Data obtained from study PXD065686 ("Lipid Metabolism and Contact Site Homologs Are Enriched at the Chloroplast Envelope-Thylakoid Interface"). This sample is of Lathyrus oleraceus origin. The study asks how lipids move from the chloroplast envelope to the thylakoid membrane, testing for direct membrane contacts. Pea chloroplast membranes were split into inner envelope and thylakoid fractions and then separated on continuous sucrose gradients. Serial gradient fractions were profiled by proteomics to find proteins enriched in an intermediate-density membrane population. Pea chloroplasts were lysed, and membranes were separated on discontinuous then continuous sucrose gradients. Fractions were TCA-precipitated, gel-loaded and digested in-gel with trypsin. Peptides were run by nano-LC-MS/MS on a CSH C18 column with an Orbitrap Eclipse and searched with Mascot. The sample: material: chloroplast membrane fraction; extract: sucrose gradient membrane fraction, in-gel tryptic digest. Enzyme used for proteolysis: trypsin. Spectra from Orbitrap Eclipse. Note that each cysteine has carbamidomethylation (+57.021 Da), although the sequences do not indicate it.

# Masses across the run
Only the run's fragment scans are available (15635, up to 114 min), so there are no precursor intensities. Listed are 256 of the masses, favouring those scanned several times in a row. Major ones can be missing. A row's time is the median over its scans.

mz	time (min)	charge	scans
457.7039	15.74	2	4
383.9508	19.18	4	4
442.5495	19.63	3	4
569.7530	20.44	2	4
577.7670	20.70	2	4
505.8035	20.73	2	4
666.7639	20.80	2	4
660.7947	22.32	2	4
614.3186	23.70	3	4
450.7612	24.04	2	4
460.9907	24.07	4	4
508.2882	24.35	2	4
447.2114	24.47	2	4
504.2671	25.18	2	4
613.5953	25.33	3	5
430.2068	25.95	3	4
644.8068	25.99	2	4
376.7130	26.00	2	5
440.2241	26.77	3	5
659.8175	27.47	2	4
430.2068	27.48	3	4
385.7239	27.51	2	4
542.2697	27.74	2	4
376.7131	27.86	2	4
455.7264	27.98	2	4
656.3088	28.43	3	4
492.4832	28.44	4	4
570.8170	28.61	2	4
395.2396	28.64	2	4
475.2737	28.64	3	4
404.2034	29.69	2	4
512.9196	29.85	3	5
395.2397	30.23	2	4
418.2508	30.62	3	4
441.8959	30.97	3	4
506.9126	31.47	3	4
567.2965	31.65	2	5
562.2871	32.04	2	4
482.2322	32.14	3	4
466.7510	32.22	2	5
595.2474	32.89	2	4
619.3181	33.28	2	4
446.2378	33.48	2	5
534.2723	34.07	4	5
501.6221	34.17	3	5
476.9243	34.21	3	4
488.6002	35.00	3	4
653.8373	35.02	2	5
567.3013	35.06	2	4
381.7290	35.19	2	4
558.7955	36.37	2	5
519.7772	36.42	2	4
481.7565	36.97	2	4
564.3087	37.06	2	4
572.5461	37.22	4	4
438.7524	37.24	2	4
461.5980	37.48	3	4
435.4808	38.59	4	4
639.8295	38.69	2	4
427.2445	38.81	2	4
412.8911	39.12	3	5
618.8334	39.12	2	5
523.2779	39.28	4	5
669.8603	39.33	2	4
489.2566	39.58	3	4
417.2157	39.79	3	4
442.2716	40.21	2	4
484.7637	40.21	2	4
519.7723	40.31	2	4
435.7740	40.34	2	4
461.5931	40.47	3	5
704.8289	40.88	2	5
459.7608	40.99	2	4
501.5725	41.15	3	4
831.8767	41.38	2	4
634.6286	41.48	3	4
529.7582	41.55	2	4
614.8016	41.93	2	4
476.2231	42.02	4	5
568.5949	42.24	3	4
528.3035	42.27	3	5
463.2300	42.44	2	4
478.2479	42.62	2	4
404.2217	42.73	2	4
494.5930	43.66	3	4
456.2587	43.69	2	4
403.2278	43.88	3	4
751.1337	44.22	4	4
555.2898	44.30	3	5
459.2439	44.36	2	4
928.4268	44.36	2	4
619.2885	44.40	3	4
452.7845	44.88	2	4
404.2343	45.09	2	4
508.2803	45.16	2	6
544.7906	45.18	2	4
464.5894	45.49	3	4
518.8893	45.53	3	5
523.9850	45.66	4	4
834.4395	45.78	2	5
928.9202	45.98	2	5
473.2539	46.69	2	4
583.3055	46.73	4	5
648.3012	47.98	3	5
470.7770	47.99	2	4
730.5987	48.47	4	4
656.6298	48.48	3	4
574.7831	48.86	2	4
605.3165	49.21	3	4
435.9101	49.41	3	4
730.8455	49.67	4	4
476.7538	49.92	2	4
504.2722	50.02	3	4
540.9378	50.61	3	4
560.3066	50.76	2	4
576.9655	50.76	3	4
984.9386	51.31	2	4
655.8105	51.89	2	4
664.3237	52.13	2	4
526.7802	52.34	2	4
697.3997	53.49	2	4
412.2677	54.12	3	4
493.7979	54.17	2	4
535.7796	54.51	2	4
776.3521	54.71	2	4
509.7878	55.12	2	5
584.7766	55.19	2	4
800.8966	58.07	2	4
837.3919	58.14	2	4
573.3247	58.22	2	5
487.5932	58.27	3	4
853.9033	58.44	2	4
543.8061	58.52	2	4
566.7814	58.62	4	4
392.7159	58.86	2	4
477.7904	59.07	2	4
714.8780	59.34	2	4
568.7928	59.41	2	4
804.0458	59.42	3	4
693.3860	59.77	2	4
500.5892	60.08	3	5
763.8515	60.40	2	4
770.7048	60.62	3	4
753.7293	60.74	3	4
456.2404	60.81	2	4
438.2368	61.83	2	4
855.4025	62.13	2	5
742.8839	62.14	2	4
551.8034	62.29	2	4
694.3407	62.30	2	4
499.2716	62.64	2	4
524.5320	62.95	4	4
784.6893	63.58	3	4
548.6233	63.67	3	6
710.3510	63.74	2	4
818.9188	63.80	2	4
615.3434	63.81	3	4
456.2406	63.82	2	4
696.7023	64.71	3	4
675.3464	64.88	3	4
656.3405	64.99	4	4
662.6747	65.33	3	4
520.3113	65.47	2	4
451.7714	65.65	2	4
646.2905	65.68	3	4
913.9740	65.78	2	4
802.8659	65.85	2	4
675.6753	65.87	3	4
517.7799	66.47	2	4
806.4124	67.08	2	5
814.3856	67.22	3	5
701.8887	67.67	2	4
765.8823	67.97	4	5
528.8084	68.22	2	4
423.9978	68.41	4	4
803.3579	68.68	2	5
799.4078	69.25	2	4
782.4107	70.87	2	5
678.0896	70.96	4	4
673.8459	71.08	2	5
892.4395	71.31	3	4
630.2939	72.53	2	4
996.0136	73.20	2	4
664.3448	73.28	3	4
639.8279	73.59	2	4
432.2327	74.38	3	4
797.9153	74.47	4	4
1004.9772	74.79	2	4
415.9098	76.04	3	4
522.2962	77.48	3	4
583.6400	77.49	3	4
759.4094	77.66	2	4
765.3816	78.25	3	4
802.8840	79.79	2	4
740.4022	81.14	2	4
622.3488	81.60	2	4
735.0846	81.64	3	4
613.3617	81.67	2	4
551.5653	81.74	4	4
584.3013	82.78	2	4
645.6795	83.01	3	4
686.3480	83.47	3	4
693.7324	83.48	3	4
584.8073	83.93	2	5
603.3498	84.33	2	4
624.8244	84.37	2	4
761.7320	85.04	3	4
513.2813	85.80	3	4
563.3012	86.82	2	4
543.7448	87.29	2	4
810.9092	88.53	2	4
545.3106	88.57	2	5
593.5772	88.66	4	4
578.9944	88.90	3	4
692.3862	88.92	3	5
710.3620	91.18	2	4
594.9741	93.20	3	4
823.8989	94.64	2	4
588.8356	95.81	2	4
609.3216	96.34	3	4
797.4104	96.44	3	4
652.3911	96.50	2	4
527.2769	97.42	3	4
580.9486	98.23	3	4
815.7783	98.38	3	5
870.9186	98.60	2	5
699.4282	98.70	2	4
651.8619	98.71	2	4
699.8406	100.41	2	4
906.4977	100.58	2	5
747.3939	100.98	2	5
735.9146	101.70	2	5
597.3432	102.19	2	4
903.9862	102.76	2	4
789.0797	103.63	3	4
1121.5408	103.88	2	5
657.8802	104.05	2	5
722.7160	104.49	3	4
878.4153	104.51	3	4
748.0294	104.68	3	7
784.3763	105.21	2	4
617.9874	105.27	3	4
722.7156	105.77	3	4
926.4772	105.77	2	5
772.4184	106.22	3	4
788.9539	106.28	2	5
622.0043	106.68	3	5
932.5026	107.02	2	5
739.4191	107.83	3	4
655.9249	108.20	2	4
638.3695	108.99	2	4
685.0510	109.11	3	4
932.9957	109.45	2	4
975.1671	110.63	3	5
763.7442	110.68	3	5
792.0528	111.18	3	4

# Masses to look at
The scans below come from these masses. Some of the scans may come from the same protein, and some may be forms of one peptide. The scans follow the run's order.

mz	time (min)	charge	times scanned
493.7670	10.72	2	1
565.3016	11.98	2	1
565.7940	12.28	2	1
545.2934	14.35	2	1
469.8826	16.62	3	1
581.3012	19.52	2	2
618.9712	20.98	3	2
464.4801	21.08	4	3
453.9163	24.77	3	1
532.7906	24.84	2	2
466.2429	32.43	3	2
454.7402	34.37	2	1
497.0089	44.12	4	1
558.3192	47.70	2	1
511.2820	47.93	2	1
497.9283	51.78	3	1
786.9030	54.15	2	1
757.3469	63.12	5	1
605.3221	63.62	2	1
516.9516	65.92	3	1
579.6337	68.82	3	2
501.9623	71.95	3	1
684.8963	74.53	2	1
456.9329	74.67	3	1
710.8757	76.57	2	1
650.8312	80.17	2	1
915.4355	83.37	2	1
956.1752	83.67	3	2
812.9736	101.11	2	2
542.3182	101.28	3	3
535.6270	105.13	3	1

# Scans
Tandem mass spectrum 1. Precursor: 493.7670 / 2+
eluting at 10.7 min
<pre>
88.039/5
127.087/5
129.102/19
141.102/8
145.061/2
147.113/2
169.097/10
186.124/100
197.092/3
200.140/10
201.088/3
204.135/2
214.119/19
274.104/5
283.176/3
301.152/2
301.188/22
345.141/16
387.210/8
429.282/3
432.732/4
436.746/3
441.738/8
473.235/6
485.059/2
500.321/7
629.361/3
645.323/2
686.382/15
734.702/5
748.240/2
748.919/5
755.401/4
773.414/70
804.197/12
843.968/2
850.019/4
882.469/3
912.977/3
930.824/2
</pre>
Peptide call: NVSGEAKPGK 99%
Protein: Variant 2, ABC transporter G member 7 (KIW84_065945, A0A9D5AB04)
Peak annotations: y1-H2O = 129.102, int. SG = 145.061, y1 = 147.113, a2 = 186.124, b2-NH3 = 197.092, int. AK = 200.140, int. EA = 201.088, y2 = 204.135, b2 = 214.119, int. SGE = 274.104, y3-H2O = 283.176, b3 = 301.152, y3 = 301.188, int. SGEA = 345.141, y8 2+ = 387.210, y4 = 429.282, y9 2+ = 436.746, y5 = 500.321, y6 = 629.361, y7 = 686.382, y8-H2O = 755.401, y8 = 773.414

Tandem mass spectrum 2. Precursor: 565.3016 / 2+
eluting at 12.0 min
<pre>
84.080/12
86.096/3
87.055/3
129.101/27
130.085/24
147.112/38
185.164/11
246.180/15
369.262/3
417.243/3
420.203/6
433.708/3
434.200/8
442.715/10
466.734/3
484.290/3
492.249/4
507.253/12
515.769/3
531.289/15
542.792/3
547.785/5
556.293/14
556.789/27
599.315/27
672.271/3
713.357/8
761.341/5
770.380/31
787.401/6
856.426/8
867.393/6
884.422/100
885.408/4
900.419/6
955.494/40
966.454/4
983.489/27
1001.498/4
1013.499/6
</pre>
Peptide call: VIRDDNGNVK 99%
Protein: Stromal 70 kDa heat shock-related protein, chloroplastic (HSP70, Q02028)
Peak annotations: K-NH3 immonium = 84.080, L/I immonium = 86.096, N immonium = 87.055, y1-H2O = 129.101, y1-NH3 = 130.085, y1 = 147.112, a2 = 185.164, y2 = 246.180, b3 = 369.262, y4 = 417.243, b8-H2O 2+ = 433.708, b8-NH3 2+ = 434.200, b8 2+ = 442.715, b4 = 484.290, b9 2+ = 492.249, y9-NH3 2+ = 507.253, y9 2+ = 515.769, y5 = 531.289, parent-H2O 2+ = 556.293, parent-NH3 2+ = 556.789, b5 = 599.315, b6 = 713.357, y7 = 761.341, b7 = 770.380, a8 = 856.426, b8-NH3 = 867.393, b8 = 884.422, y8-NH3 = 900.419, a9 = 955.494, b9 = 983.489, y9-NH3 = 1013.499

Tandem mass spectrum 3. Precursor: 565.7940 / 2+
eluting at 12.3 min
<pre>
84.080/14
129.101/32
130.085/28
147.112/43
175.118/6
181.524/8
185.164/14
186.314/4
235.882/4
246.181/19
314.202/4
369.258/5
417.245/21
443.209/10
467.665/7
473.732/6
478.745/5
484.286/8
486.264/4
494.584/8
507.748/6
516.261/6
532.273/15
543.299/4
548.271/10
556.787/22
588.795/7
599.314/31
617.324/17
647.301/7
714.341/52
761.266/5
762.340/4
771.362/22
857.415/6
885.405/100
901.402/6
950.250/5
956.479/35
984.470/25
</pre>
Relative to scan 2, this peptide measures about 0.98 Da heavier. Shared peaks include scan 2's b3, b4, b5, y1, y2 and y4. Shifted by that mass, divided by the ion's charge: scan 2's b6 to 714.341, b7 to 771.362, b8 to 885.405, b8 2+ to 443.209, b9 to 984.470.
Peptide call: VIRDDN(deam)GNVK 99%
Protein: Stromal 70 kDa heat shock-related protein, chloroplastic (HSP70, Q02028)
Peak annotations: K-NH3 immonium = 84.080, y1-H2O = 129.101, y1-NH3 = 130.085, y1 = 147.112, a2 = 185.164, y2 = 246.181, b3 = 369.258, y4 = 417.245, b8 2+ = 443.209, b4 = 484.286, y9-NH3 2+ = 507.748, y9 2+ = 516.261, y5 = 532.273, parent-H2O 2+ = 556.787, b5 = 599.314, y6 = 647.301, b6 = 714.341, b7 = 771.362, a8 = 857.415, b8 = 885.405, y8-NH3 = 901.402, a9 = 956.479, b9 = 984.470

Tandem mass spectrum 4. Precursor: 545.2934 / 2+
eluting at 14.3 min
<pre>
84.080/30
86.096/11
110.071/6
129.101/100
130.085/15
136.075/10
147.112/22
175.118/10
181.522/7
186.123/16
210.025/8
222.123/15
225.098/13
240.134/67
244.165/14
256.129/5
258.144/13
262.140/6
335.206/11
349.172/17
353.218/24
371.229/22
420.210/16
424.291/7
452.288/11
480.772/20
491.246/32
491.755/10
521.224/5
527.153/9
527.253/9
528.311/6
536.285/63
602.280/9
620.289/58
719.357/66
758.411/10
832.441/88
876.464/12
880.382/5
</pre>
Peptide call: EKLVEAASDK 99%
Protein: ribose-5-phosphate isomerase (KIW84_071680, A0A9D4VLC4)
Peak annotations: K-NH3 immonium = 84.080, L/I immonium = 86.096, y1-H2O = 129.101, y1-NH3 = 130.085, y1 = 147.112, b2-H2O = 240.134, b2 = 258.144, y2 = 262.140, y3 = 349.172, b3-H2O = 353.218, b3 = 371.229, y4 = 420.210, b4-H2O = 452.288, y9 2+ = 480.772, y5 = 491.246, parent-H2O 2+ = 536.285, y6-H2O = 602.280, y6 = 620.289, y7 = 719.357, y8 = 832.441

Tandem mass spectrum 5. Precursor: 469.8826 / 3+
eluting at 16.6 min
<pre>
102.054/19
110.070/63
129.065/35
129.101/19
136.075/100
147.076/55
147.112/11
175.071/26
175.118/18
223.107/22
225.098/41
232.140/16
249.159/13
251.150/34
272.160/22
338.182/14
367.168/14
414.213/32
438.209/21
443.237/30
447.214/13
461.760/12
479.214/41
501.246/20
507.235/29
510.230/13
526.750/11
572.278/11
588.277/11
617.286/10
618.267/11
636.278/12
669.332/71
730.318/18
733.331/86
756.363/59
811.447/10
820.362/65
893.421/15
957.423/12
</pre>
Peptide call: SSYLHSPEGM(ox)QR 99%
Protein: Mitochondrial adenine nucleotide transporter BTL3 (KIW84_054018, A0A9D4WUH5)
Peak annotations: E immonium = 102.054, H immonium = 110.070, Y immonium = 136.075, a2 = 147.076, b2 = 175.071, y1 = 175.118, int. HS = 225.098, int. LH = 251.150, int. LHS = 338.182, y6 2+ = 367.168, int. YLH = 414.213, y4-CH4SO = 443.237, y8-CH4SO 2+ = 447.214, y8 2+ = 479.214, int. SYLH = 501.246, y4 = 507.235, y9-H2O 2+ = 526.750, y5-CH4SO = 572.278, b5 = 588.277, y10 2+ = 617.286, y5-H2O = 618.267, y5 = 636.278, y6-CH4SO = 669.332, y6 = 733.331, y7-CH4SO = 756.363, y7 = 820.362, y8-CH4SO = 893.421, y8 = 957.423

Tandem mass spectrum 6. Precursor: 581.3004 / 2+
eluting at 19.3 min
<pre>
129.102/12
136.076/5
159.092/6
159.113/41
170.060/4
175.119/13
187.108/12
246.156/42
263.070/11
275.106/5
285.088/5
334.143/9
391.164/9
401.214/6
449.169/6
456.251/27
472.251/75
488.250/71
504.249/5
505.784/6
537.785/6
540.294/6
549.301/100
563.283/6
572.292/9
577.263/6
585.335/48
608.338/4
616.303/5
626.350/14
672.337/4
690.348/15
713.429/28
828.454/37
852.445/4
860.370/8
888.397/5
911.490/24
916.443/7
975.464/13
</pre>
Peptide call: SVM(ox)DKLPEAR 99%
Protein: Sulfoquinovosyl transferase sqd2 (KIW84_076735, A0A9D4VZ11)
Peak annotations: a2 = 159.113, y1 = 175.119, b2 = 187.108, y2 = 246.156, int. M(ox)D = 263.070, b3 = 334.143, int. M(ox)DK = 391.164, b4 = 449.169, y8-CH4SO 2+ = 456.251, y4 = 472.251, y8 2+ = 488.250, int. M(ox)DKL = 504.249, y9-CH4SO 2+ = 505.784, y9 2+ = 537.785, parent-CH4SO 2+ = 549.301, parent-H2O 2+ = 572.292, b5 = 577.263, y5 = 585.335, b6-CH4SO = 626.350, b6-H2O = 672.337, b6 = 690.348, y6 = 713.429, y7 = 828.454, b8-CH4SO = 852.445, y8-CH4SO = 911.490, b8 = 916.443

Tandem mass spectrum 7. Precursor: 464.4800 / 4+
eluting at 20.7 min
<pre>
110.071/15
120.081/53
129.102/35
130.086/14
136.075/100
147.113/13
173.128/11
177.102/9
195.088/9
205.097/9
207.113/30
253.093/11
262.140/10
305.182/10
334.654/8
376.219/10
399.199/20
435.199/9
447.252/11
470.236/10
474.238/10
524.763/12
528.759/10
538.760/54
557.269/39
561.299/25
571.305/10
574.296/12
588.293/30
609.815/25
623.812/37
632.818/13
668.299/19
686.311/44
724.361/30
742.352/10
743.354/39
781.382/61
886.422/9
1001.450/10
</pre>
Peptide call: YAGHKPSIDSIESAHDK 99%
Protein: Protein CHAPERONE-LIKE PROTEIN OF POR1, chloroplastic (KIW84_042961, A0A9D4XCA9)
Peak annotations: H immonium = 110.071, y1-H2O = 129.102, y1-NH3 = 130.086, Y immonium = 136.075, y1 = 147.113, int. GH = 195.088, a2 = 207.113, int. HD = 253.093, y2 = 262.140, y6-H2O 2+ = 334.654, y3 = 399.199, y8-NH3 2+ = 435.199, y4 = 470.236, b10 2+ = 528.759, y5 = 557.269, y6-H2O = 668.299, y6 = 686.311, y7-H2O = 781.382, y8 = 886.422, y9 = 1001.450
Probable co-eluting peptide: FGYNAATGK, 2+, precursor 464.73. Ions: b2 = 205.097, y3 = 305.182, y4 = 376.219, y6 = 561.299, y7 = 724.361

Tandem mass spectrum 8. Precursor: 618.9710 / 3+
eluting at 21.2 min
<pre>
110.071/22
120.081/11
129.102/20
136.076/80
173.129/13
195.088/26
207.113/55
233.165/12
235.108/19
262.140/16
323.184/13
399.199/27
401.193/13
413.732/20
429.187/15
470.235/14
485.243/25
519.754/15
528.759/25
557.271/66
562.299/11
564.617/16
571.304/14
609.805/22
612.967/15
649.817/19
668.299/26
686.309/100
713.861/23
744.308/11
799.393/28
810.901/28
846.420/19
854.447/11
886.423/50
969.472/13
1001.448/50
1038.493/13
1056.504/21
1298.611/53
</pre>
Same neutral mass as scan 7, at another charge and at about the same time. The peaks in common include scan 7's b10 2+, y2, y3, y4, y5, y6, y8 and y9.
Peptide call: YAGHKPSIDSIESAHDK 99%
Protein: Protein CHAPERONE-LIKE PROTEIN OF POR1, chloroplastic (KIW84_042961, A0A9D4XCA9)
Peak annotations: H immonium = 110.071, y1-H2O = 129.102, Y immonium = 136.076, int. GH = 195.088, a2 = 207.113, b2 = 235.108, y2 = 262.140, int. GHK = 323.184, y3 = 399.199, a4 = 401.193, b4 = 429.187, y4 = 470.235, b9 2+ = 485.243, b10-H2O 2+ = 519.754, b10 2+ = 528.759, y5 = 557.271, y16 3+ = 564.617, parent-H2O 3+ = 612.967, b12 2+ = 649.817, y6-H2O = 668.299, y6 = 686.309, y13 2+ = 713.861, y7 = 799.393, y15 2+ = 810.901, y16 2+ = 846.420, b8 = 854.447, y8 = 886.423, b9 = 969.472, y9 = 1001.448, b10-H2O = 1038.493, b10 = 1056.504, y12 = 1298.611

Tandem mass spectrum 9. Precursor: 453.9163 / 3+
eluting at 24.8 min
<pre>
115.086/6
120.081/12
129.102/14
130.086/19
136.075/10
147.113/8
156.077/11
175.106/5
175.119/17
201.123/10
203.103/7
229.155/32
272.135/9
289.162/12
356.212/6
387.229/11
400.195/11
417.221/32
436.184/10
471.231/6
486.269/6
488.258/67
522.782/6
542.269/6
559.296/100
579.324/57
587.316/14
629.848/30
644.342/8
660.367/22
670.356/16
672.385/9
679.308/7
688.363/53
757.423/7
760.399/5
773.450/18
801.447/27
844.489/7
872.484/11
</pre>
Peptide call: TTIRDTLAAQNR 99%
Protein: Variant 2, ABC transporter G member 7 (KIW84_065945, A0A9D5AB04)
Peak annotations: a2 = 175.106, y1 = 175.119, b2 = 203.103, y2-NH3 = 272.135, y2 = 289.162, y3-NH3 = 400.195, y3 = 417.221, y4-NH3 = 471.231, int. TIRD = 486.269, y4 = 488.258, y9 2+ = 522.782, y5-NH3 = 542.269, y5 = 559.296, y10 2+ = 579.324, b5 = 587.316, y11 2+ = 629.848, a6 = 660.367, b6-H2O = 670.356, y6 = 672.385, b6 = 688.363, a7 = 773.450, b7 = 801.447, a8 = 844.489, b8 = 872.484

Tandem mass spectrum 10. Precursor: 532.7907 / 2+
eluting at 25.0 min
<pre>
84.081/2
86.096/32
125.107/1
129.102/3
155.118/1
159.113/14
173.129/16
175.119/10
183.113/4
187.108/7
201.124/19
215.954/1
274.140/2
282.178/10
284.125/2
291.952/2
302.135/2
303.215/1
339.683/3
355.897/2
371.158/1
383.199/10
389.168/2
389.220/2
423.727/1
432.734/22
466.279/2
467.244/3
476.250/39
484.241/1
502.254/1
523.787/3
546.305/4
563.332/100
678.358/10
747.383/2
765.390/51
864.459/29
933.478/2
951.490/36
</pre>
Peptide call: ISVSDPYKR 99%
Protein: Protein CHAPERONE-LIKE PROTEIN OF POR1, chloroplastic (KIW84_042961, A0A9D4XCA9)
Peak annotations: K-NH3 immonium = 84.081, L/I immonium = 86.096, int. SV-CO = 159.113, a2 = 173.129, y1 = 175.119, b2-H2O = 183.113, int. SV = 187.108, b2 = 201.124, int. SVS = 274.140, b3-H2O = 282.178, int. VSD-H2O = 284.125, int. VSD = 302.135, y2 = 303.215, y5 2+ = 339.683, y6 2+ = 383.199, int. SVSD = 389.168, int. PYK = 389.220, y7-H2O 2+ = 423.727, y7 2+ = 432.734, y3 = 466.279, y8-H2O 2+ = 467.244, y8 2+ = 476.250, b5-H2O = 484.241, b5 = 502.254, parent-H2O 2+ = 523.787, y4-NH3 = 546.305, y4 = 563.332, y5 = 678.358, y6-H2O = 747.383, y6 = 765.390, y7 = 864.459, y8-H2O = 933.478, y8 = 951.490

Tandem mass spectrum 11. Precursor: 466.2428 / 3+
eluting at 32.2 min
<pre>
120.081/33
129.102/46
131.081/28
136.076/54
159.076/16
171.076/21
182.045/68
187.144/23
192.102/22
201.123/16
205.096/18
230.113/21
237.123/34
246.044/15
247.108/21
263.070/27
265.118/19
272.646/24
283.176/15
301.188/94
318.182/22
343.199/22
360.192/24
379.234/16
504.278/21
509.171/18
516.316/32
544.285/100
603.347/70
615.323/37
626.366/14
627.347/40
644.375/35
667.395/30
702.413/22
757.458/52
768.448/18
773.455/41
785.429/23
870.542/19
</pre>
Peptide call: DM(ox)YTIIQSKPGK 99%
Protein: PsbQ-like protein 3, chloroplastic (KIW84_054141, A0A9D5AHS7)
Peak annotations: y1-H2O = 129.102, Y immonium = 136.076, b2 = 263.070, y3-H2O = 283.176, y3 = 301.188, y7 2+ = 379.234, b4-H2O = 509.171, y5 = 516.316, y6-H2O = 626.366, y6-NH3 = 627.347, y6 = 644.375, y7 = 757.458, y8 = 870.542
Probable co-eluting peptide: FGLAPSANR, 2+, precursor 466.75. Ions: b2 = 205.096, b3 = 318.182, y5 = 544.285, y6 = 615.323, y8 = 785.429

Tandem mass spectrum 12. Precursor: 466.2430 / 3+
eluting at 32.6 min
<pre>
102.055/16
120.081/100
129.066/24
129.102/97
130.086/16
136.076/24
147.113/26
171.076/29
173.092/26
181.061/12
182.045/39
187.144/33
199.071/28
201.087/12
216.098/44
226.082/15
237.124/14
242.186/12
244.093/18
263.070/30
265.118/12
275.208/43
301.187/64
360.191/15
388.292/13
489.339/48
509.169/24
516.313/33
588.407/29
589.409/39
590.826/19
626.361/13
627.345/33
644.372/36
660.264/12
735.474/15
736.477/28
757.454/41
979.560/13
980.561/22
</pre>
Same precursor as scan 11 and at about the same time. Shared peaks include scan 11's b2, y3, y5, y6 and y7.
Peptide call: DM(ox)YTIIQSKPGK 99%
Protein: PsbQ-like protein 3, chloroplastic (KIW84_054141, A0A9D5AHS7)
Peak annotations: y1-H2O = 129.102, y1-NH3 = 130.086, Y immonium = 136.076, y1 = 147.113, b2-CH4SO = 199.071, b2 = 263.070, y3 = 301.187, b4-H2O = 509.169, y5 = 516.313, y6-H2O = 626.361, y6-NH3 = 627.345, y6 = 644.372, y7 = 757.454
Probable co-eluting peptide: TNAENEFVTIKK, 3+, precursor 465.25. Ions: b2 = 216.098, y2 = 275.208, y3 = 388.292, y4 = 489.339, y5 = 588.407, y6 = 735.474

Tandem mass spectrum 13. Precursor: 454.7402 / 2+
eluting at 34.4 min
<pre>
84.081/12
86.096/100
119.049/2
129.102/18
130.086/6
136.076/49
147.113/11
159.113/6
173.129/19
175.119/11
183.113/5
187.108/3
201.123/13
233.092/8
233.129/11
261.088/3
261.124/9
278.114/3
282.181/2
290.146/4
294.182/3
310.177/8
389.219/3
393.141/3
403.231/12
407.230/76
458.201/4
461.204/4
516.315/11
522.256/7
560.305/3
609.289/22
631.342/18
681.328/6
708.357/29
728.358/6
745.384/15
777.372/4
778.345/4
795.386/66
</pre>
Against scan 10, the neutral mass is about 156.10 Da lighter. Shared peaks include that scan's b2. Moved by the same mass: scan 10's y2 to 147.113 (y1 here), y3 to 310.177 (y2 here), y4 to 407.230 (y3 here), y5 to 522.256 (y4 here), y6 to 609.289 (y5 here).
Peptide call: ISVSDPYK 99%
Protein: Protein CHAPERONE-LIKE PROTEIN OF POR1, chloroplastic (KIW84_042961, A0A9D4XCA9)
Peak annotations: K-NH3 immonium = 84.081, L/I immonium = 86.096, y1-H2O = 129.102, y1-NH3 = 130.086, Y immonium = 136.076, y1 = 147.113, int. SV-CO = 159.113, a2 = 173.129, b2-H2O = 183.113, int. SV = 187.108, b2 = 201.123, int. PY-CO = 233.129, int. PY = 261.124, b3-H2O = 282.181, y2 = 310.177, y3-H2O = 389.219, y3 = 407.230, y4 = 522.256, y5 = 609.289, y6 = 708.357, y7-H2O = 777.372, y7 = 795.386

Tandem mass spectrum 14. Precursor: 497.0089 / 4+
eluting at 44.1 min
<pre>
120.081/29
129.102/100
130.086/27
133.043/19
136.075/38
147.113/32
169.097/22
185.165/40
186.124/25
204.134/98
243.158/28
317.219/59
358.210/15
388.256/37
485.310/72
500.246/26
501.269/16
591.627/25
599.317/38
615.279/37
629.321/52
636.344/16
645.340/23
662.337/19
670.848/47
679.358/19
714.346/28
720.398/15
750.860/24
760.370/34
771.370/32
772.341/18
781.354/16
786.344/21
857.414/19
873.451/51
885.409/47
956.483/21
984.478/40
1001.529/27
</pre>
Relative to scan 3, this peptide measures about 854.43 Da heavier. Shared peaks include scan 3's b5, b6, b7, b8, b9 and y1.
Peptide call: VIRDDN(deam)GNVKLDCPAIGK 99%
Protein: Stromal 70 kDa heat shock-related protein, chloroplastic (HSP70, Q02028)
Peak annotations: y1-H2O = 129.102, y1-NH3 = 130.086, C(cam) immonium = 133.043, y1 = 147.113, int. PA = 169.097, a2 = 185.165, y2-H2O = 186.124, y2 = 204.134, y5 2+ = 243.158, y3 = 317.219, y4 = 388.256, y5 = 485.310, int. IRDD = 500.246, y16 3+ = 591.627, b5 = 599.317, y17 3+ = 629.321, y12 2+ = 636.344, y6 = 645.340, b12-NH3 2+ = 662.337, b12 2+ = 670.848, b6 = 714.346, b13 2+ = 750.860, y7 = 760.370, b7 = 771.370, a8 = 857.414, y8 = 873.451, b8 = 885.409, a9 = 956.483, b9 = 984.478

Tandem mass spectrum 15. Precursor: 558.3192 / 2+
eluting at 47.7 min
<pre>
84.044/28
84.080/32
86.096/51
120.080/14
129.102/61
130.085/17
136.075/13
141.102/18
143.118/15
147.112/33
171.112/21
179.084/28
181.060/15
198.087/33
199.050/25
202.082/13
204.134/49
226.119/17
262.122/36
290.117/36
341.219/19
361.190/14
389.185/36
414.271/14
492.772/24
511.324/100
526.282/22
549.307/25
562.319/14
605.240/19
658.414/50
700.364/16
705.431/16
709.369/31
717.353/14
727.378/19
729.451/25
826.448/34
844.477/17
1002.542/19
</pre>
Peptide call: LGTDAPSIITK 99%
Protein: Allene oxide synthase (aos, Q3LI85)
Peak annotations: K-NH3 immonium = 84.080, L/I immonium = 86.096, y1-H2O = 129.102, y1-NH3 = 130.085, a2 = 143.118, y1 = 147.112, b2 = 171.112, y10-H2O 2+ = 492.772, parent-H2O 2+ = 549.307, y6 = 658.414, y7 = 729.451, y8 = 844.477, y10 = 1002.542

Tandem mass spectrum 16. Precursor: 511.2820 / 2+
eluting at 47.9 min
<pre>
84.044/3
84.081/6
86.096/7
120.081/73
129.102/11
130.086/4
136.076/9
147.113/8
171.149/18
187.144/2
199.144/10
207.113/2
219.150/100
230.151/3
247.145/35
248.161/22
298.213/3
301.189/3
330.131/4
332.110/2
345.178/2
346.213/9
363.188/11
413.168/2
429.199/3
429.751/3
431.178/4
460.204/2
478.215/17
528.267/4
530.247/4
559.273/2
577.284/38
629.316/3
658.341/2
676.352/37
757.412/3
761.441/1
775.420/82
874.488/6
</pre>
Peptide call: FVVVVDDTK 99%
Protein: ribose-5-phosphate isomerase (KIW84_071680, A0A9D4VLC4)
Peak annotations: K-NH3 immonium = 84.081, F immonium = 120.081, y1-H2O = 129.102, y1-NH3 = 130.086, y1 = 147.113, int. VV-CO = 171.149, int. VV = 199.144, a2 = 219.150, y2-H2O = 230.151, b2 = 247.145, y2 = 248.161, int. VVV = 298.213, int. VDD = 330.131, int. DDT = 332.110, y3-H2O = 345.178, b3 = 346.213, y3 = 363.188, int. VVDD = 429.199, int. VDDT = 431.178, y4-H2O = 460.204, y4 = 478.215, y5-H2O = 559.273, y5 = 577.284, y6-H2O = 658.341, y6 = 676.352, y7-H2O = 757.412, y7 = 775.420, y8 = 874.488

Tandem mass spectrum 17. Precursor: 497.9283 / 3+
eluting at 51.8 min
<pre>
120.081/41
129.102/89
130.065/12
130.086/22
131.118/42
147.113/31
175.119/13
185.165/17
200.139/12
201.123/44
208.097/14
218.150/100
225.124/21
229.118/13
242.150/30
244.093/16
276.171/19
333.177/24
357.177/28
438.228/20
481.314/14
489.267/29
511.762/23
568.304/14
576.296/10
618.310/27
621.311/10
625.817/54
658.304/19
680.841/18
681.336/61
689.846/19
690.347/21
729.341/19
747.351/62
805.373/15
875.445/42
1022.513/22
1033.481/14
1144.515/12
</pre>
Peptide call: LQDLFKEEGVDAK 99%
Protein: ribose-5-phosphate isomerase (KIW84_071680, A0A9D4VLC4)
Peak annotations: F immonium = 120.081, y1-H2O = 129.102, y1-NH3 = 130.086, y1 = 147.113, y2-H2O = 200.139, y2-NH3 = 201.123, y2 = 218.150, b2-NH3 = 225.124, int. DL = 229.118, b2 = 242.150, int. QD = 244.093, int. FK = 276.171, y3 = 333.177, b3 = 357.177, y8 2+ = 438.228, y5 = 489.267, y9 2+ = 511.762, y10 2+ = 568.304, y6 = 618.310, y11 2+ = 625.817, y12-H2O 2+ = 680.841, y12-NH3 2+ = 681.336, y12 2+ = 689.846, y12 2+ isotope = 690.347, y7-H2O = 729.341, y7 = 747.351, y8 = 875.445, y9 = 1022.513

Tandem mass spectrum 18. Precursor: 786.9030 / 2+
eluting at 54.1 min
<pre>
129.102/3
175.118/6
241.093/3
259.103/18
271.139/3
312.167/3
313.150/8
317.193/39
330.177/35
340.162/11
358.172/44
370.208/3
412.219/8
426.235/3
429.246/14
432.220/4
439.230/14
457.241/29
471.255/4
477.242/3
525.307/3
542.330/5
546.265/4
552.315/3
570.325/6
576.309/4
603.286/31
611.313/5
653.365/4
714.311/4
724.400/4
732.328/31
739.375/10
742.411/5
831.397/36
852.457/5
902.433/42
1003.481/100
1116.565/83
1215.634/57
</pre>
Peptide call: no confident match

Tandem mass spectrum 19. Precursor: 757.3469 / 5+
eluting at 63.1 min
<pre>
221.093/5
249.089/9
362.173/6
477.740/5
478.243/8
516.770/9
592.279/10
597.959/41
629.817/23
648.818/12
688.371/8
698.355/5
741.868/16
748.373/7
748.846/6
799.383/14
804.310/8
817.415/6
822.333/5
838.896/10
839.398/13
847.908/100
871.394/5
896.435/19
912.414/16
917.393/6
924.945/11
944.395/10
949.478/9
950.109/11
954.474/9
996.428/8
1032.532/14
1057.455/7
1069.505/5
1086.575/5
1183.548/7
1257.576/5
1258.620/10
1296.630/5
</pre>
Peptide call: M(ox)TIDEESLLNNRDEEEGPPDSVLNDHESNSKPR 99%
Protein: Sulfoquinovosyl transferase sqd2 (KIW84_076735, A0A9D4VZ11)
Peak annotations: a2 = 221.093, b2 = 249.089, b3 = 362.173, y8 2+ = 477.740, y10 2+ = 592.279, y16 3+ = 597.959, y11 2+ = 648.818, y6 = 688.371, y12 2+ = 698.355, y13 2+ = 741.868, y14 2+ = 799.383, b7-H2O = 804.310, y7 = 817.415, y15-H2O 2+ = 838.896, y15-NH3 2+ = 839.398, y15 2+ = 847.908, y16 2+ = 896.435, y24 3+ = 912.414, b8-H2O = 917.393, y17 2+ = 924.945, y25 3+ = 950.109, y8 = 954.474, b17 2+ = 996.428, y9 = 1069.505, y10 = 1183.548, y11 = 1296.630

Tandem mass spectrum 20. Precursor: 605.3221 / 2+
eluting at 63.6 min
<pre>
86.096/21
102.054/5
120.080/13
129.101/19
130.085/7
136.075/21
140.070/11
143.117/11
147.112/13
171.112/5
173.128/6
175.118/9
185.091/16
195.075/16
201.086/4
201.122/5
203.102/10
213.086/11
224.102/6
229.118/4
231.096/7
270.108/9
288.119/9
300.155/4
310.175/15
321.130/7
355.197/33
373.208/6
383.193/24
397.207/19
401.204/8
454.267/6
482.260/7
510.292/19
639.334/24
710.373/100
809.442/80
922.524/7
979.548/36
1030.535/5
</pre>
Peptide call: ETGLVAELSYK 99%
Protein: Uncharacterized protein (KIW84_040508, A0A9D5AN37)
Peak annotations: L/I immonium = 86.096, a1 = 102.054, y1-H2O = 129.101, y1-NH3 = 130.085, Y immonium = 136.075, int. GL-CO = 143.117, y1 = 147.112, int. GL = 171.112, int. LS-CO = 173.128, int. AE = 201.086, int. LS = 201.122, a2 = 203.102, b2-H2O = 213.086, b2 = 231.096, b3-H2O = 270.108, b3 = 288.119, int. VAE = 300.155, y2 = 310.175, a4 = 373.208, b4-H2O = 383.193, y3 = 397.207, b4 = 401.204, b5-H2O = 482.260, y4 = 510.292, y5 = 639.334, y6 = 710.373, y7 = 809.442, y8 = 922.524, y9 = 979.548

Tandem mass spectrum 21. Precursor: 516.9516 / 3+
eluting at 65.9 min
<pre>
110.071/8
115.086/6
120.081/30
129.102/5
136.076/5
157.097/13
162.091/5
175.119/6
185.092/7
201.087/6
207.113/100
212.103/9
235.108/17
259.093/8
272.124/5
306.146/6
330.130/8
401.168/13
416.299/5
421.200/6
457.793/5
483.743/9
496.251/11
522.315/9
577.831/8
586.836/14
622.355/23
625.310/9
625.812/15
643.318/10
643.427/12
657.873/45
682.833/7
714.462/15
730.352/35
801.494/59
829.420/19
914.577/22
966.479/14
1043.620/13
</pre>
Peptide call: SFAAEEISAQVLRK 99%
Protein: Stromal 70 kDa heat shock-related protein, chloroplastic (HSP70, Q02028)
Peak annotations: F immonium = 120.081, y1-H2O = 129.102, int. AE = 201.087, a2 = 207.113, b2 = 235.108, int. EE = 259.093, int. AAE = 272.124, b3 = 306.146, int. AEE = 330.130, int. AAEE = 401.168, y3 = 416.299, y8 2+ = 457.793, y9 2+ = 522.315, y10-H2O 2+ = 577.831, y10 2+ = 586.836, y11 2+ = 622.355, y5 = 643.427, y12 2+ = 657.873, y6 = 714.462, y7 = 801.494, y8 = 914.577, y9 = 1043.620
Probable co-eluting peptide: SPNPWHVSFSYAR, 3+, precursor 516.58. Ions: y1 = 175.119, b2 = 185.092, y4 = 496.251, y5 = 643.318, y6 = 730.352, y7 = 829.420, y8 = 966.479

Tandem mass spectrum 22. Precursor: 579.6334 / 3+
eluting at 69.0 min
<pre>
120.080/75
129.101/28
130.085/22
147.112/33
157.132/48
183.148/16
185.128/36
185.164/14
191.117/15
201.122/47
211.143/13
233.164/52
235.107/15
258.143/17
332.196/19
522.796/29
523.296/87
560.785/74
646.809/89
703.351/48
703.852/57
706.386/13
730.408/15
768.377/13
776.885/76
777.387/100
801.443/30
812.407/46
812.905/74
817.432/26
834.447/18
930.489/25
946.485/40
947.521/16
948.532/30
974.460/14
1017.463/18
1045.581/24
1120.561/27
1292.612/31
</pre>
Peptide call: IAFIGDGPYREELEK 90%
Protein: Sulfoquinovosyl transferase sqd2 (KIW84_076735, A0A9D4VZ11)
Peak annotations: F immonium = 120.080, y1-H2O = 129.101, y1-NH3 = 130.085, y1 = 147.112, a2 = 157.132, b2 = 185.128, y2-H2O = 258.143, b3 = 332.196, y9 2+ = 560.785, y11 2+ = 646.809, y12 2+ = 703.351, y12 2+ isotope = 703.852, y13-NH3 2+ = 768.377, y13 2+ = 776.885, y13 2+ isotope = 777.387, y14 2+ = 812.407, y14 2+ isotope = 812.905, y9 = 1120.561, y11 = 1292.612

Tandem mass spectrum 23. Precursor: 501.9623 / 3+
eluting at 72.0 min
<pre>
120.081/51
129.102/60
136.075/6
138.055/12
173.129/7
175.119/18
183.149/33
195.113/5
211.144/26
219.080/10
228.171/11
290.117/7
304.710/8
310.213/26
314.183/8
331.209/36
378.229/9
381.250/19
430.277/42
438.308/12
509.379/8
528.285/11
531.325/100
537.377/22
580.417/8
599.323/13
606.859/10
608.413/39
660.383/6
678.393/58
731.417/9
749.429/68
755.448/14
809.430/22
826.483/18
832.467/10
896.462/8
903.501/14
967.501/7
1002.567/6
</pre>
Peptide call: KVPLVAM(ox)AFTVGVR 99%
Protein: Retention in endoplasmic reticulum protein 1 (KIW84_057145, A0A9D5ANF8)
Peak annotations: F immonium = 120.081, y1 = 175.119, b2-NH3 = 211.144, int. AM(ox) = 219.080, b2 = 228.171, int. AM(ox)A = 290.117, b6 2+ = 304.710, int. VPL = 310.213, y3-NH3 = 314.183, y3 = 331.209, b7 2+ = 378.229, int. PLVA = 381.250, y4 = 430.277, b4 = 438.308, a5 = 509.379, int. PLVAM(ox) = 528.285, y5 = 531.325, b5 = 537.377, a6 = 580.417, int. PLVAM(ox)A = 599.323, b6 = 608.413, y6-H2O = 660.383, y6 = 678.393, y7-H2O = 731.417, y7 = 749.429, b7 = 755.448, b8 = 826.483, y8-CH4SO = 832.467, y8 = 896.462, y9-CH4SO = 903.501, y9 = 967.501, y10-CH4SO = 1002.567

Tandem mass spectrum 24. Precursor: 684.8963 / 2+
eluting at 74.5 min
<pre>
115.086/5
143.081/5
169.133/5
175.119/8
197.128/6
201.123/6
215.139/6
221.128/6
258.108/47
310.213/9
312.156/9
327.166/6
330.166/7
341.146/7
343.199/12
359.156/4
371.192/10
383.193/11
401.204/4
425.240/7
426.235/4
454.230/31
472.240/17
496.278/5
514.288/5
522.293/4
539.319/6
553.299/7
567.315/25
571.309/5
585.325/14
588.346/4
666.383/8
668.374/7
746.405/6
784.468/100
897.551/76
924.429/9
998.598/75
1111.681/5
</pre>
Peptide call: AADLTLVPSAAIAR 99%
Protein: Sulfoquinovosyl transferase sqd2 (KIW84_076735, A0A9D4VZ11)
Peak annotations: a2 = 115.086, b2 = 143.081, int. VP-CO = 169.133, y1 = 175.119, int. VP = 197.128, int. LT = 215.139, b3 = 258.108, int. LVP = 310.213, int. DLT-H2O = 312.156, int. PSAA = 327.166, int. DLT = 330.166, y7 2+ = 343.199, b4 = 371.192, int. ADLT = 401.204, b5-H2O = 454.230, b5 = 472.240, b6-H2O = 567.315, b6 = 585.325, y6 = 588.346, b7-H2O = 666.383, y7-NH3 = 668.374, y8 = 784.468, y9 = 897.551, y10 = 998.598, y11 = 1111.681

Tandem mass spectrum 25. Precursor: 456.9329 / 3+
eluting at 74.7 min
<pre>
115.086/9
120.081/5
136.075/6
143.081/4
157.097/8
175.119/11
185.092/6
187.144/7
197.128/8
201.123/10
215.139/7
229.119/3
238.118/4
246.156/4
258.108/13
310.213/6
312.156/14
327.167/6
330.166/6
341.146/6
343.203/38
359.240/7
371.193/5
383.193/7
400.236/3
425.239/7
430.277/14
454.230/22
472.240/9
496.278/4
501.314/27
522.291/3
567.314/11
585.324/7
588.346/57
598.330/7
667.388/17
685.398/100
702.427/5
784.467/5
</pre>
The same neutral mass as scan 24, in a different charge state and at about the same time. Recurring here: scan 24's b3, b4, b5, b6, y1, y6, y7 2+ and y8.
Peptide call: AADLTLVPSAAIAR 99%
Protein: Sulfoquinovosyl transferase sqd2 (KIW84_076735, A0A9D4VZ11)
Peak annotations: a2 = 115.086, b2 = 143.081, int. PS-CO = 157.097, y1 = 175.119, int. PS = 185.092, int. LT-CO = 187.144, int. VP = 197.128, int. DL-CO = 201.123, int. LT = 215.139, int. DL = 229.119, y2 = 246.156, b3 = 258.108, int. LVP = 310.213, int. DLT-H2O = 312.156, int. PSAA = 327.167, int. DLT = 330.166, y7 2+ = 343.203, y3 = 359.240, b4 = 371.193, y4 = 430.277, b5-H2O = 454.230, b5 = 472.240, y5 = 501.314, b6-H2O = 567.314, b6 = 585.324, y6 = 588.346, y7-H2O = 667.388, y7 = 685.398, y8 = 784.467

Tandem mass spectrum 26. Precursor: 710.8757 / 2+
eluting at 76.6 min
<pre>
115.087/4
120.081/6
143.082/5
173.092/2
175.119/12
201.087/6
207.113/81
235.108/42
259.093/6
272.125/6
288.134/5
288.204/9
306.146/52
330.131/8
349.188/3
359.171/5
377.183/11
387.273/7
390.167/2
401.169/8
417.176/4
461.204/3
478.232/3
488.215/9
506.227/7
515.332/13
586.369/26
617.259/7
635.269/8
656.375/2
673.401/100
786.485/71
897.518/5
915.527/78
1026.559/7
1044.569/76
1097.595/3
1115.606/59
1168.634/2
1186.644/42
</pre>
Relative to scan 21, the neutral mass is about 128.10 Da lighter. The peaks in common include that scan's b2 and b3. Shifted by that mass: that scan's y3 to 288.204 (y2 here), y5 to 515.332 (y4 here), y6 to 586.369 (y5 here), y7 to 673.401 (y6 here), y8 to 786.485 (y7 here).
Peptide call: SFAAEEISAQVLR 99%
Protein: Stromal 70 kDa heat shock-related protein, chloroplastic (HSP70, Q02028)
Peak annotations: int. AA-CO = 115.087, F immonium = 120.081, int. AA = 143.082, int. AE-CO = 173.092, y1 = 175.119, int. AE = 201.087, a2 = 207.113, b2 = 235.108, int. EE = 259.093, int. AAE = 272.125, b3-H2O = 288.134, y2 = 288.204, b3 = 306.146, int. AEE = 330.131, a4 = 349.188, b4-H2O = 359.171, b4 = 377.183, y3 = 387.273, int. AAEE = 401.169, a5 = 478.232, b5-H2O = 488.215, b5 = 506.227, y4 = 515.332, y5 = 586.369, b6-H2O = 617.259, b6 = 635.269, y6-NH3 = 656.375, y6 = 673.401, y7 = 786.485, y8-H2O = 897.518, y8 = 915.527, y9-H2O = 1026.559, y9 = 1044.569, y10-H2O = 1097.595, y10 = 1115.606, y11-H2O = 1168.634, y11 = 1186.644

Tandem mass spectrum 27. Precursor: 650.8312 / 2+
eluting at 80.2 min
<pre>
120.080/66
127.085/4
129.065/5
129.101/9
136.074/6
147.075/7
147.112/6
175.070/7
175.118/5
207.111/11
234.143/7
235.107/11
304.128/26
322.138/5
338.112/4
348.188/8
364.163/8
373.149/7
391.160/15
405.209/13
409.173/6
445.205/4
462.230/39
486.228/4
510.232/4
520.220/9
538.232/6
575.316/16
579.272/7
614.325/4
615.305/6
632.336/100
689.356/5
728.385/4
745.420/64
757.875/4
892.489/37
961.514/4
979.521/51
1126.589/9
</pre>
Peptide call: SSFSFLGLGGNSK 99%
Protein: Uncharacterized protein (KIW84_040508, A0A9D5AN37)
Peak annotations: F immonium = 120.080, y1-H2O = 129.101, a2 = 147.075, y1 = 147.112, b2 = 175.070, int. SF-CO = 207.111, y2 = 234.143, int. SF = 235.107, b3-H2O = 304.128, b3 = 322.138, y3 = 348.188, b4-H2O = 391.160, y4 = 405.209, b4 = 409.173, y5-NH3 = 445.205, y5 = 462.230, b5-H2O = 538.232, y6 = 575.316, y7-H2O = 614.325, y7-NH3 = 615.305, y7 = 632.336, y8 = 745.420, y9 = 892.489, y10-H2O = 961.514, y10 = 979.521, y11 = 1126.589

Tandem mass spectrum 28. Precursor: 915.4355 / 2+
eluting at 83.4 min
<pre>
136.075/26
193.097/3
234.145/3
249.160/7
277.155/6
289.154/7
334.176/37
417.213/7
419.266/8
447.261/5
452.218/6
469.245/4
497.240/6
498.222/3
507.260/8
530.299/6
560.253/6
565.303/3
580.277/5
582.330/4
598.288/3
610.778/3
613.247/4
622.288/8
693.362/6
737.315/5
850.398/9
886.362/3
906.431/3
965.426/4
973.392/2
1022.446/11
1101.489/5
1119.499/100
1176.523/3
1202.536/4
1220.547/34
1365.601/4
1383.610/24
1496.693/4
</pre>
Peptide call: IGYLYTPGDLDDCLSK 99%
Protein: Sulfoquinovosyl transferase sqd2 (KIW84_076735, A0A9D4VZ11)
Peak annotations: Y immonium = 136.075, y2 = 234.145, int. YL-CO = 249.160, int. YL = 277.155, b3 = 334.176, a4 = 419.266, b4 = 447.261, int. GYLY = 497.240, int. PGDLD = 498.222, y4 = 507.260, y10 2+ = 560.253, y11 2+ = 610.778, int. PGDLDD = 613.247, y5 = 622.288, b6-H2O = 693.362, y6 = 737.315, y7 = 850.398, parent-H2O 2+ = 906.431, y8 = 965.426, y9 = 1022.446, y10-H2O = 1101.489, y10 = 1119.499, y11-H2O = 1202.536, y11 = 1220.547, y12-H2O = 1365.601, y12 = 1383.610, y13 = 1496.693

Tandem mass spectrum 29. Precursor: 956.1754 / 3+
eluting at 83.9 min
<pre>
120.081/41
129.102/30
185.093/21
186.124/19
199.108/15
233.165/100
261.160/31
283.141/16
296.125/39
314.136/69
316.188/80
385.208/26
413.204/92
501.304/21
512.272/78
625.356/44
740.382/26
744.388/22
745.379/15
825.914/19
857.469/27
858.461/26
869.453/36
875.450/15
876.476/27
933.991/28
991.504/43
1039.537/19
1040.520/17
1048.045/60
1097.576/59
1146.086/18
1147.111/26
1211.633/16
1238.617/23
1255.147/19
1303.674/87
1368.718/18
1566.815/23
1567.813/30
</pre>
Peptide call: IFPSEVVIDN(deam)GKPTPSEVVIENGKPTV 95%
Protein: Sulfoquinovosyl transferase sqd2 (KIW84_076735, A0A9D4VZ11)
Peak annotations: F immonium = 120.081, int. PS = 185.093, int. GK = 186.124, int. PT = 199.108, a2 = 233.165, b2 = 261.160, int. PSE-H2O = 296.125, int. PSE = 314.136, y3 = 316.188, int. PSEV = 413.204, y5 = 501.304, int. PSEVV = 512.272, int. PSEVVI = 625.356, y7 = 744.388, y8 = 857.469, y25 3+ = 869.453, y17 2+ = 876.476, y18 2+ = 933.991, y19 2+ = 991.504, y20-NH3 2+ = 1039.537, y20 2+ = 1048.045, y21 2+ = 1097.576, y22 2+ = 1147.111, y23 2+ = 1211.633, y24 2+ = 1255.147, y25 2+ = 1303.674, y13 = 1368.718, y15 = 1566.815, y15 isotope = 1567.813

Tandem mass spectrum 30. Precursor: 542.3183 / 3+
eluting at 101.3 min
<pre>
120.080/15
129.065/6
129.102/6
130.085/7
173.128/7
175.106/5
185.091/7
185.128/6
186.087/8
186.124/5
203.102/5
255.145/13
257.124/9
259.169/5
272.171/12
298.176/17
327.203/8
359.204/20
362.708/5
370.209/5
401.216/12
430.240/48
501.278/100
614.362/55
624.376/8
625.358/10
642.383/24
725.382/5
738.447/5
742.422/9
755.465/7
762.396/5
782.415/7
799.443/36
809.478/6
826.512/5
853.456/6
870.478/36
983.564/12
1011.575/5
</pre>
Peptide call: TTLLNVLAGQLAASPR 99%
Protein: Variant 2, ABC transporter G member 7 (KIW84_065945, A0A9D5AB04)
Peak annotations: int. AG = 129.065, a2 = 175.106, b2-H2O = 185.091, int. LA = 185.128, int. GQ = 186.087, b2 = 203.102, y2-NH3 = 255.145, int. AGQ = 257.124, y2 = 272.171, b3-H2O = 298.176, int. LNV = 327.203, y3 = 359.204, y7-H2O 2+ = 362.708, int. LAGQ = 370.209, y4 = 430.240, y5 = 501.278, y6 = 614.362, b6-H2O = 624.376, b6-NH3 = 625.358, b6 = 642.383, b7-NH3 = 738.447, y7 = 742.422, b7 = 755.465, y8-NH3 = 782.415, y8 = 799.443, b8-NH3 = 809.478, y9-NH3 = 853.456, y9 = 870.478, y10 = 983.564, b10 = 1011.575

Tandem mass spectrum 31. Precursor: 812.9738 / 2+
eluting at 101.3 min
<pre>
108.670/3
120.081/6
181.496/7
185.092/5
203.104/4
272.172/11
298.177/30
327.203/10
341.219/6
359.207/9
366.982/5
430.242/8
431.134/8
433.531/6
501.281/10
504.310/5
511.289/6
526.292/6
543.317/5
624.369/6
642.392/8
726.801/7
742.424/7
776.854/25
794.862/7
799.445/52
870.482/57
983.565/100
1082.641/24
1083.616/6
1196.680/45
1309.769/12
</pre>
Same neutral mass as scan 30, at another charge and at about the same time. Recurring here: scan 30's y2, y3, y4, y5, y7, y8, y9 and y10.
Peptide call: TTLLNVLAGQLAASPR 99%
Protein: Variant 2, ABC transporter G member 7 (KIW84_065945, A0A9D5AB04)
Peak annotations: b2-H2O = 185.092, b2 = 203.104, y2 = 272.172, b3-H2O = 298.177, int. LNV = 327.203, int. LLN = 341.219, y3 = 359.207, y4 = 430.242, y5 = 501.281, b5-NH3 = 526.292, b5 = 543.317, b6-H2O = 624.369, b6 = 642.392, y7 = 742.424, y8 = 799.445, y9 = 870.482, y10 = 983.565, y11 = 1082.641, y12 = 1196.680, y13 = 1309.769

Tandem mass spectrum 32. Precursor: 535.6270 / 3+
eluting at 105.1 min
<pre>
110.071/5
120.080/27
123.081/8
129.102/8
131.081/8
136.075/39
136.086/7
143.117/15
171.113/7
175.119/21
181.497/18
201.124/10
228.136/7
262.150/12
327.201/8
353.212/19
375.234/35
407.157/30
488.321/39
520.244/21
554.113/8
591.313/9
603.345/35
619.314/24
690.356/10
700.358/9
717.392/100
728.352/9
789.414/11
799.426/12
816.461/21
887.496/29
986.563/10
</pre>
Peptide call: YENIVVAVNDILSR 99%
Protein: PsbQ-like protein 3, chloroplastic (KIW84_054141, A0A9D5AHS7)
Peak annotations: Y immonium = 136.075, int. VA-CO = 143.117, int. VA = 171.113, y1 = 175.119, int. LS = 201.124, int. NI = 228.136, y2 = 262.150, int. NIV = 327.201, y3 = 375.234, b3 = 407.157, y4 = 488.321, b4 = 520.244, a5 = 591.313, y5 = 603.345, b5 = 619.314, b6-H2O = 700.358, y6 = 717.392, b7 = 789.414, y7-NH3 = 799.426, y7 = 816.461, y8 = 887.496, y9 = 986.563

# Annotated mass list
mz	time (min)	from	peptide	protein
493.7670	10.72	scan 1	NVSGEAKPGK	Variant 2, ABC transporter G member 7 (A0A9D5AB04)
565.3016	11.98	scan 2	VIRDDNGNVK	HSP70
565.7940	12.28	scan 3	VIRDDN(deam)GNVK	HSP70
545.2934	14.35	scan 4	EKLVEAASDK	ribose-5-phosphate isomerase (A0A9D4VLC4)
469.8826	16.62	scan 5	SSYLHSPEGM(ox)QR	Mitochondrial adenine nucleotide transporter BTL3 (A0A9D4WUH5)
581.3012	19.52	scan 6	SVM(ox)DKLPEAR	Sulfoquinovosyl transferase sqd2 (A0A9D4VZ11)
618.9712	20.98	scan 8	YAGHKPSIDSIESAHDK	Protein CHAPERONE-LIKE PROTEIN OF POR1, chloroplastic (A0A9D4XCA9)
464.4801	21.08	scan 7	YAGHKPSIDSIESAHDK	Protein CHAPERONE-LIKE PROTEIN OF POR1, chloroplastic (A0A9D4XCA9)
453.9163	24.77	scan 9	TTIRDTLAAQNR	Variant 2, ABC transporter G member 7 (A0A9D5AB04)
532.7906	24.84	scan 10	ISVSDPYKR	Protein CHAPERONE-LIKE PROTEIN OF POR1, chloroplastic (A0A9D4XCA9)
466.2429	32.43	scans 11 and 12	DM(ox)YTIIQSKPGK	PsbQ-like protein 3, chloroplastic (A0A9D5AHS7)
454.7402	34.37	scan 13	ISVSDPYK	Protein CHAPERONE-LIKE PROTEIN OF POR1, chloroplastic (A0A9D4XCA9)
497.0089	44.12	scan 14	VIRDDN(deam)GNVKLDCPAIGK	HSP70
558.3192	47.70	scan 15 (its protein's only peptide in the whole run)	LGTDAPSIITK	aos (rests on one peptide)
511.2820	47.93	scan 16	FVVVVDDTK	ribose-5-phosphate isomerase (A0A9D4VLC4)
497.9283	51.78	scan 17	LQDLFKEEGVDAK	ribose-5-phosphate isomerase (A0A9D4VLC4)
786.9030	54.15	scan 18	no label	-
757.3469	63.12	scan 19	M(ox)TIDEESLLNNRDEEEGPPDSVLNDHESNSKPR	Sulfoquinovosyl transferase sqd2 (A0A9D4VZ11)
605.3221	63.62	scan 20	ETGLVAELSYK	Uncharacterized protein (A0A9D5AN37)
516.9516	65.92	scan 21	SFAAEEISAQVLRK	HSP70
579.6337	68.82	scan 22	IAFIGDGPYREELEK	Sulfoquinovosyl transferase sqd2 (A0A9D4VZ11)
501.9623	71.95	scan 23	KVPLVAM(ox)AFTVGVR	Retention in endoplasmic reticulum protein 1 (A0A9D5ANF8)
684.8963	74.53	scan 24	AADLTLVPSAAIAR	Sulfoquinovosyl transferase sqd2 (A0A9D4VZ11)
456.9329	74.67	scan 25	AADLTLVPSAAIAR	Sulfoquinovosyl transferase sqd2 (A0A9D4VZ11)
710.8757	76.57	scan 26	SFAAEEISAQVLR	HSP70
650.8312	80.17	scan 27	SSFSFLGLGGNSK	Uncharacterized protein (A0A9D5AN37)
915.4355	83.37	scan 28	IGYLYTPGDLDDCLSK	Sulfoquinovosyl transferase sqd2 (A0A9D4VZ11)
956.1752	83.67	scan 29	IFPSEVVIDN(deam)GKPTPSEVVIENGKPTV	Sulfoquinovosyl transferase sqd2 (A0A9D4VZ11)
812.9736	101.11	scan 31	TTLLNVLAGQLAASPR	Variant 2, ABC transporter G member 7 (A0A9D5AB04)
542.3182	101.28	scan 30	TTLLNVLAGQLAASPR	Variant 2, ABC transporter G member 7 (A0A9D5AB04)
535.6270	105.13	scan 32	YENIVVAVNDILSR	PsbQ-like protein 3, chloroplastic (A0A9D5AHS7)

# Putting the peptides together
- Scans 1, 9, 30 and 31: 3 peptides of Variant 2, ABC transporter G member 7 (KIW84_065945, A0A9D5AB04). These scans cover residues 185-194, 207-222 and 723-734 of its 818 residues.
- Scans 2, 3, 14, 21 and 26: 4 peptides of Stromal 70 kDa heat shock-related protein, chloroplastic (HSP70, Q02028). These scans cover residues 157-188 of its 706 residues.
- Scans 4, 16 and 17: 3 peptides of ribose-5-phosphate isomerase (KIW84_071680, A0A9D4VLC4). These scans cover residues 153-171 and 199-211 of its 280 residues.
- Scans 6, 19, 22, 24, 25, 28 and 29: 6 peptides of Sulfoquinovosyl transferase sqd2 (KIW84_076735, A0A9D4VZ11). These scans cover residues 84-116, 262-275, 340-364, 435-450 and 514-540 of its 540 residues.
- Scans 7, 8, 10 and 13: 3 peptides of Protein CHAPERONE-LIKE PROTEIN OF POR1, chloroplastic (KIW84_042961, A0A9D4XCA9). These scans cover residues 88-96 and 119-135 of its 282 residues.
- Scans 11, 12 and 32: 2 peptides of PsbQ-like protein 3, chloroplastic (KIW84_054141, A0A9D5AHS7). These scans cover residues 117-128 and 163-176 of its 177 residues.
- Scans 20 and 27: 2 peptides of Uncharacterized protein (KIW84_040508, A0A9D5AN37). These scans cover residues 291-314 of its 457 residues.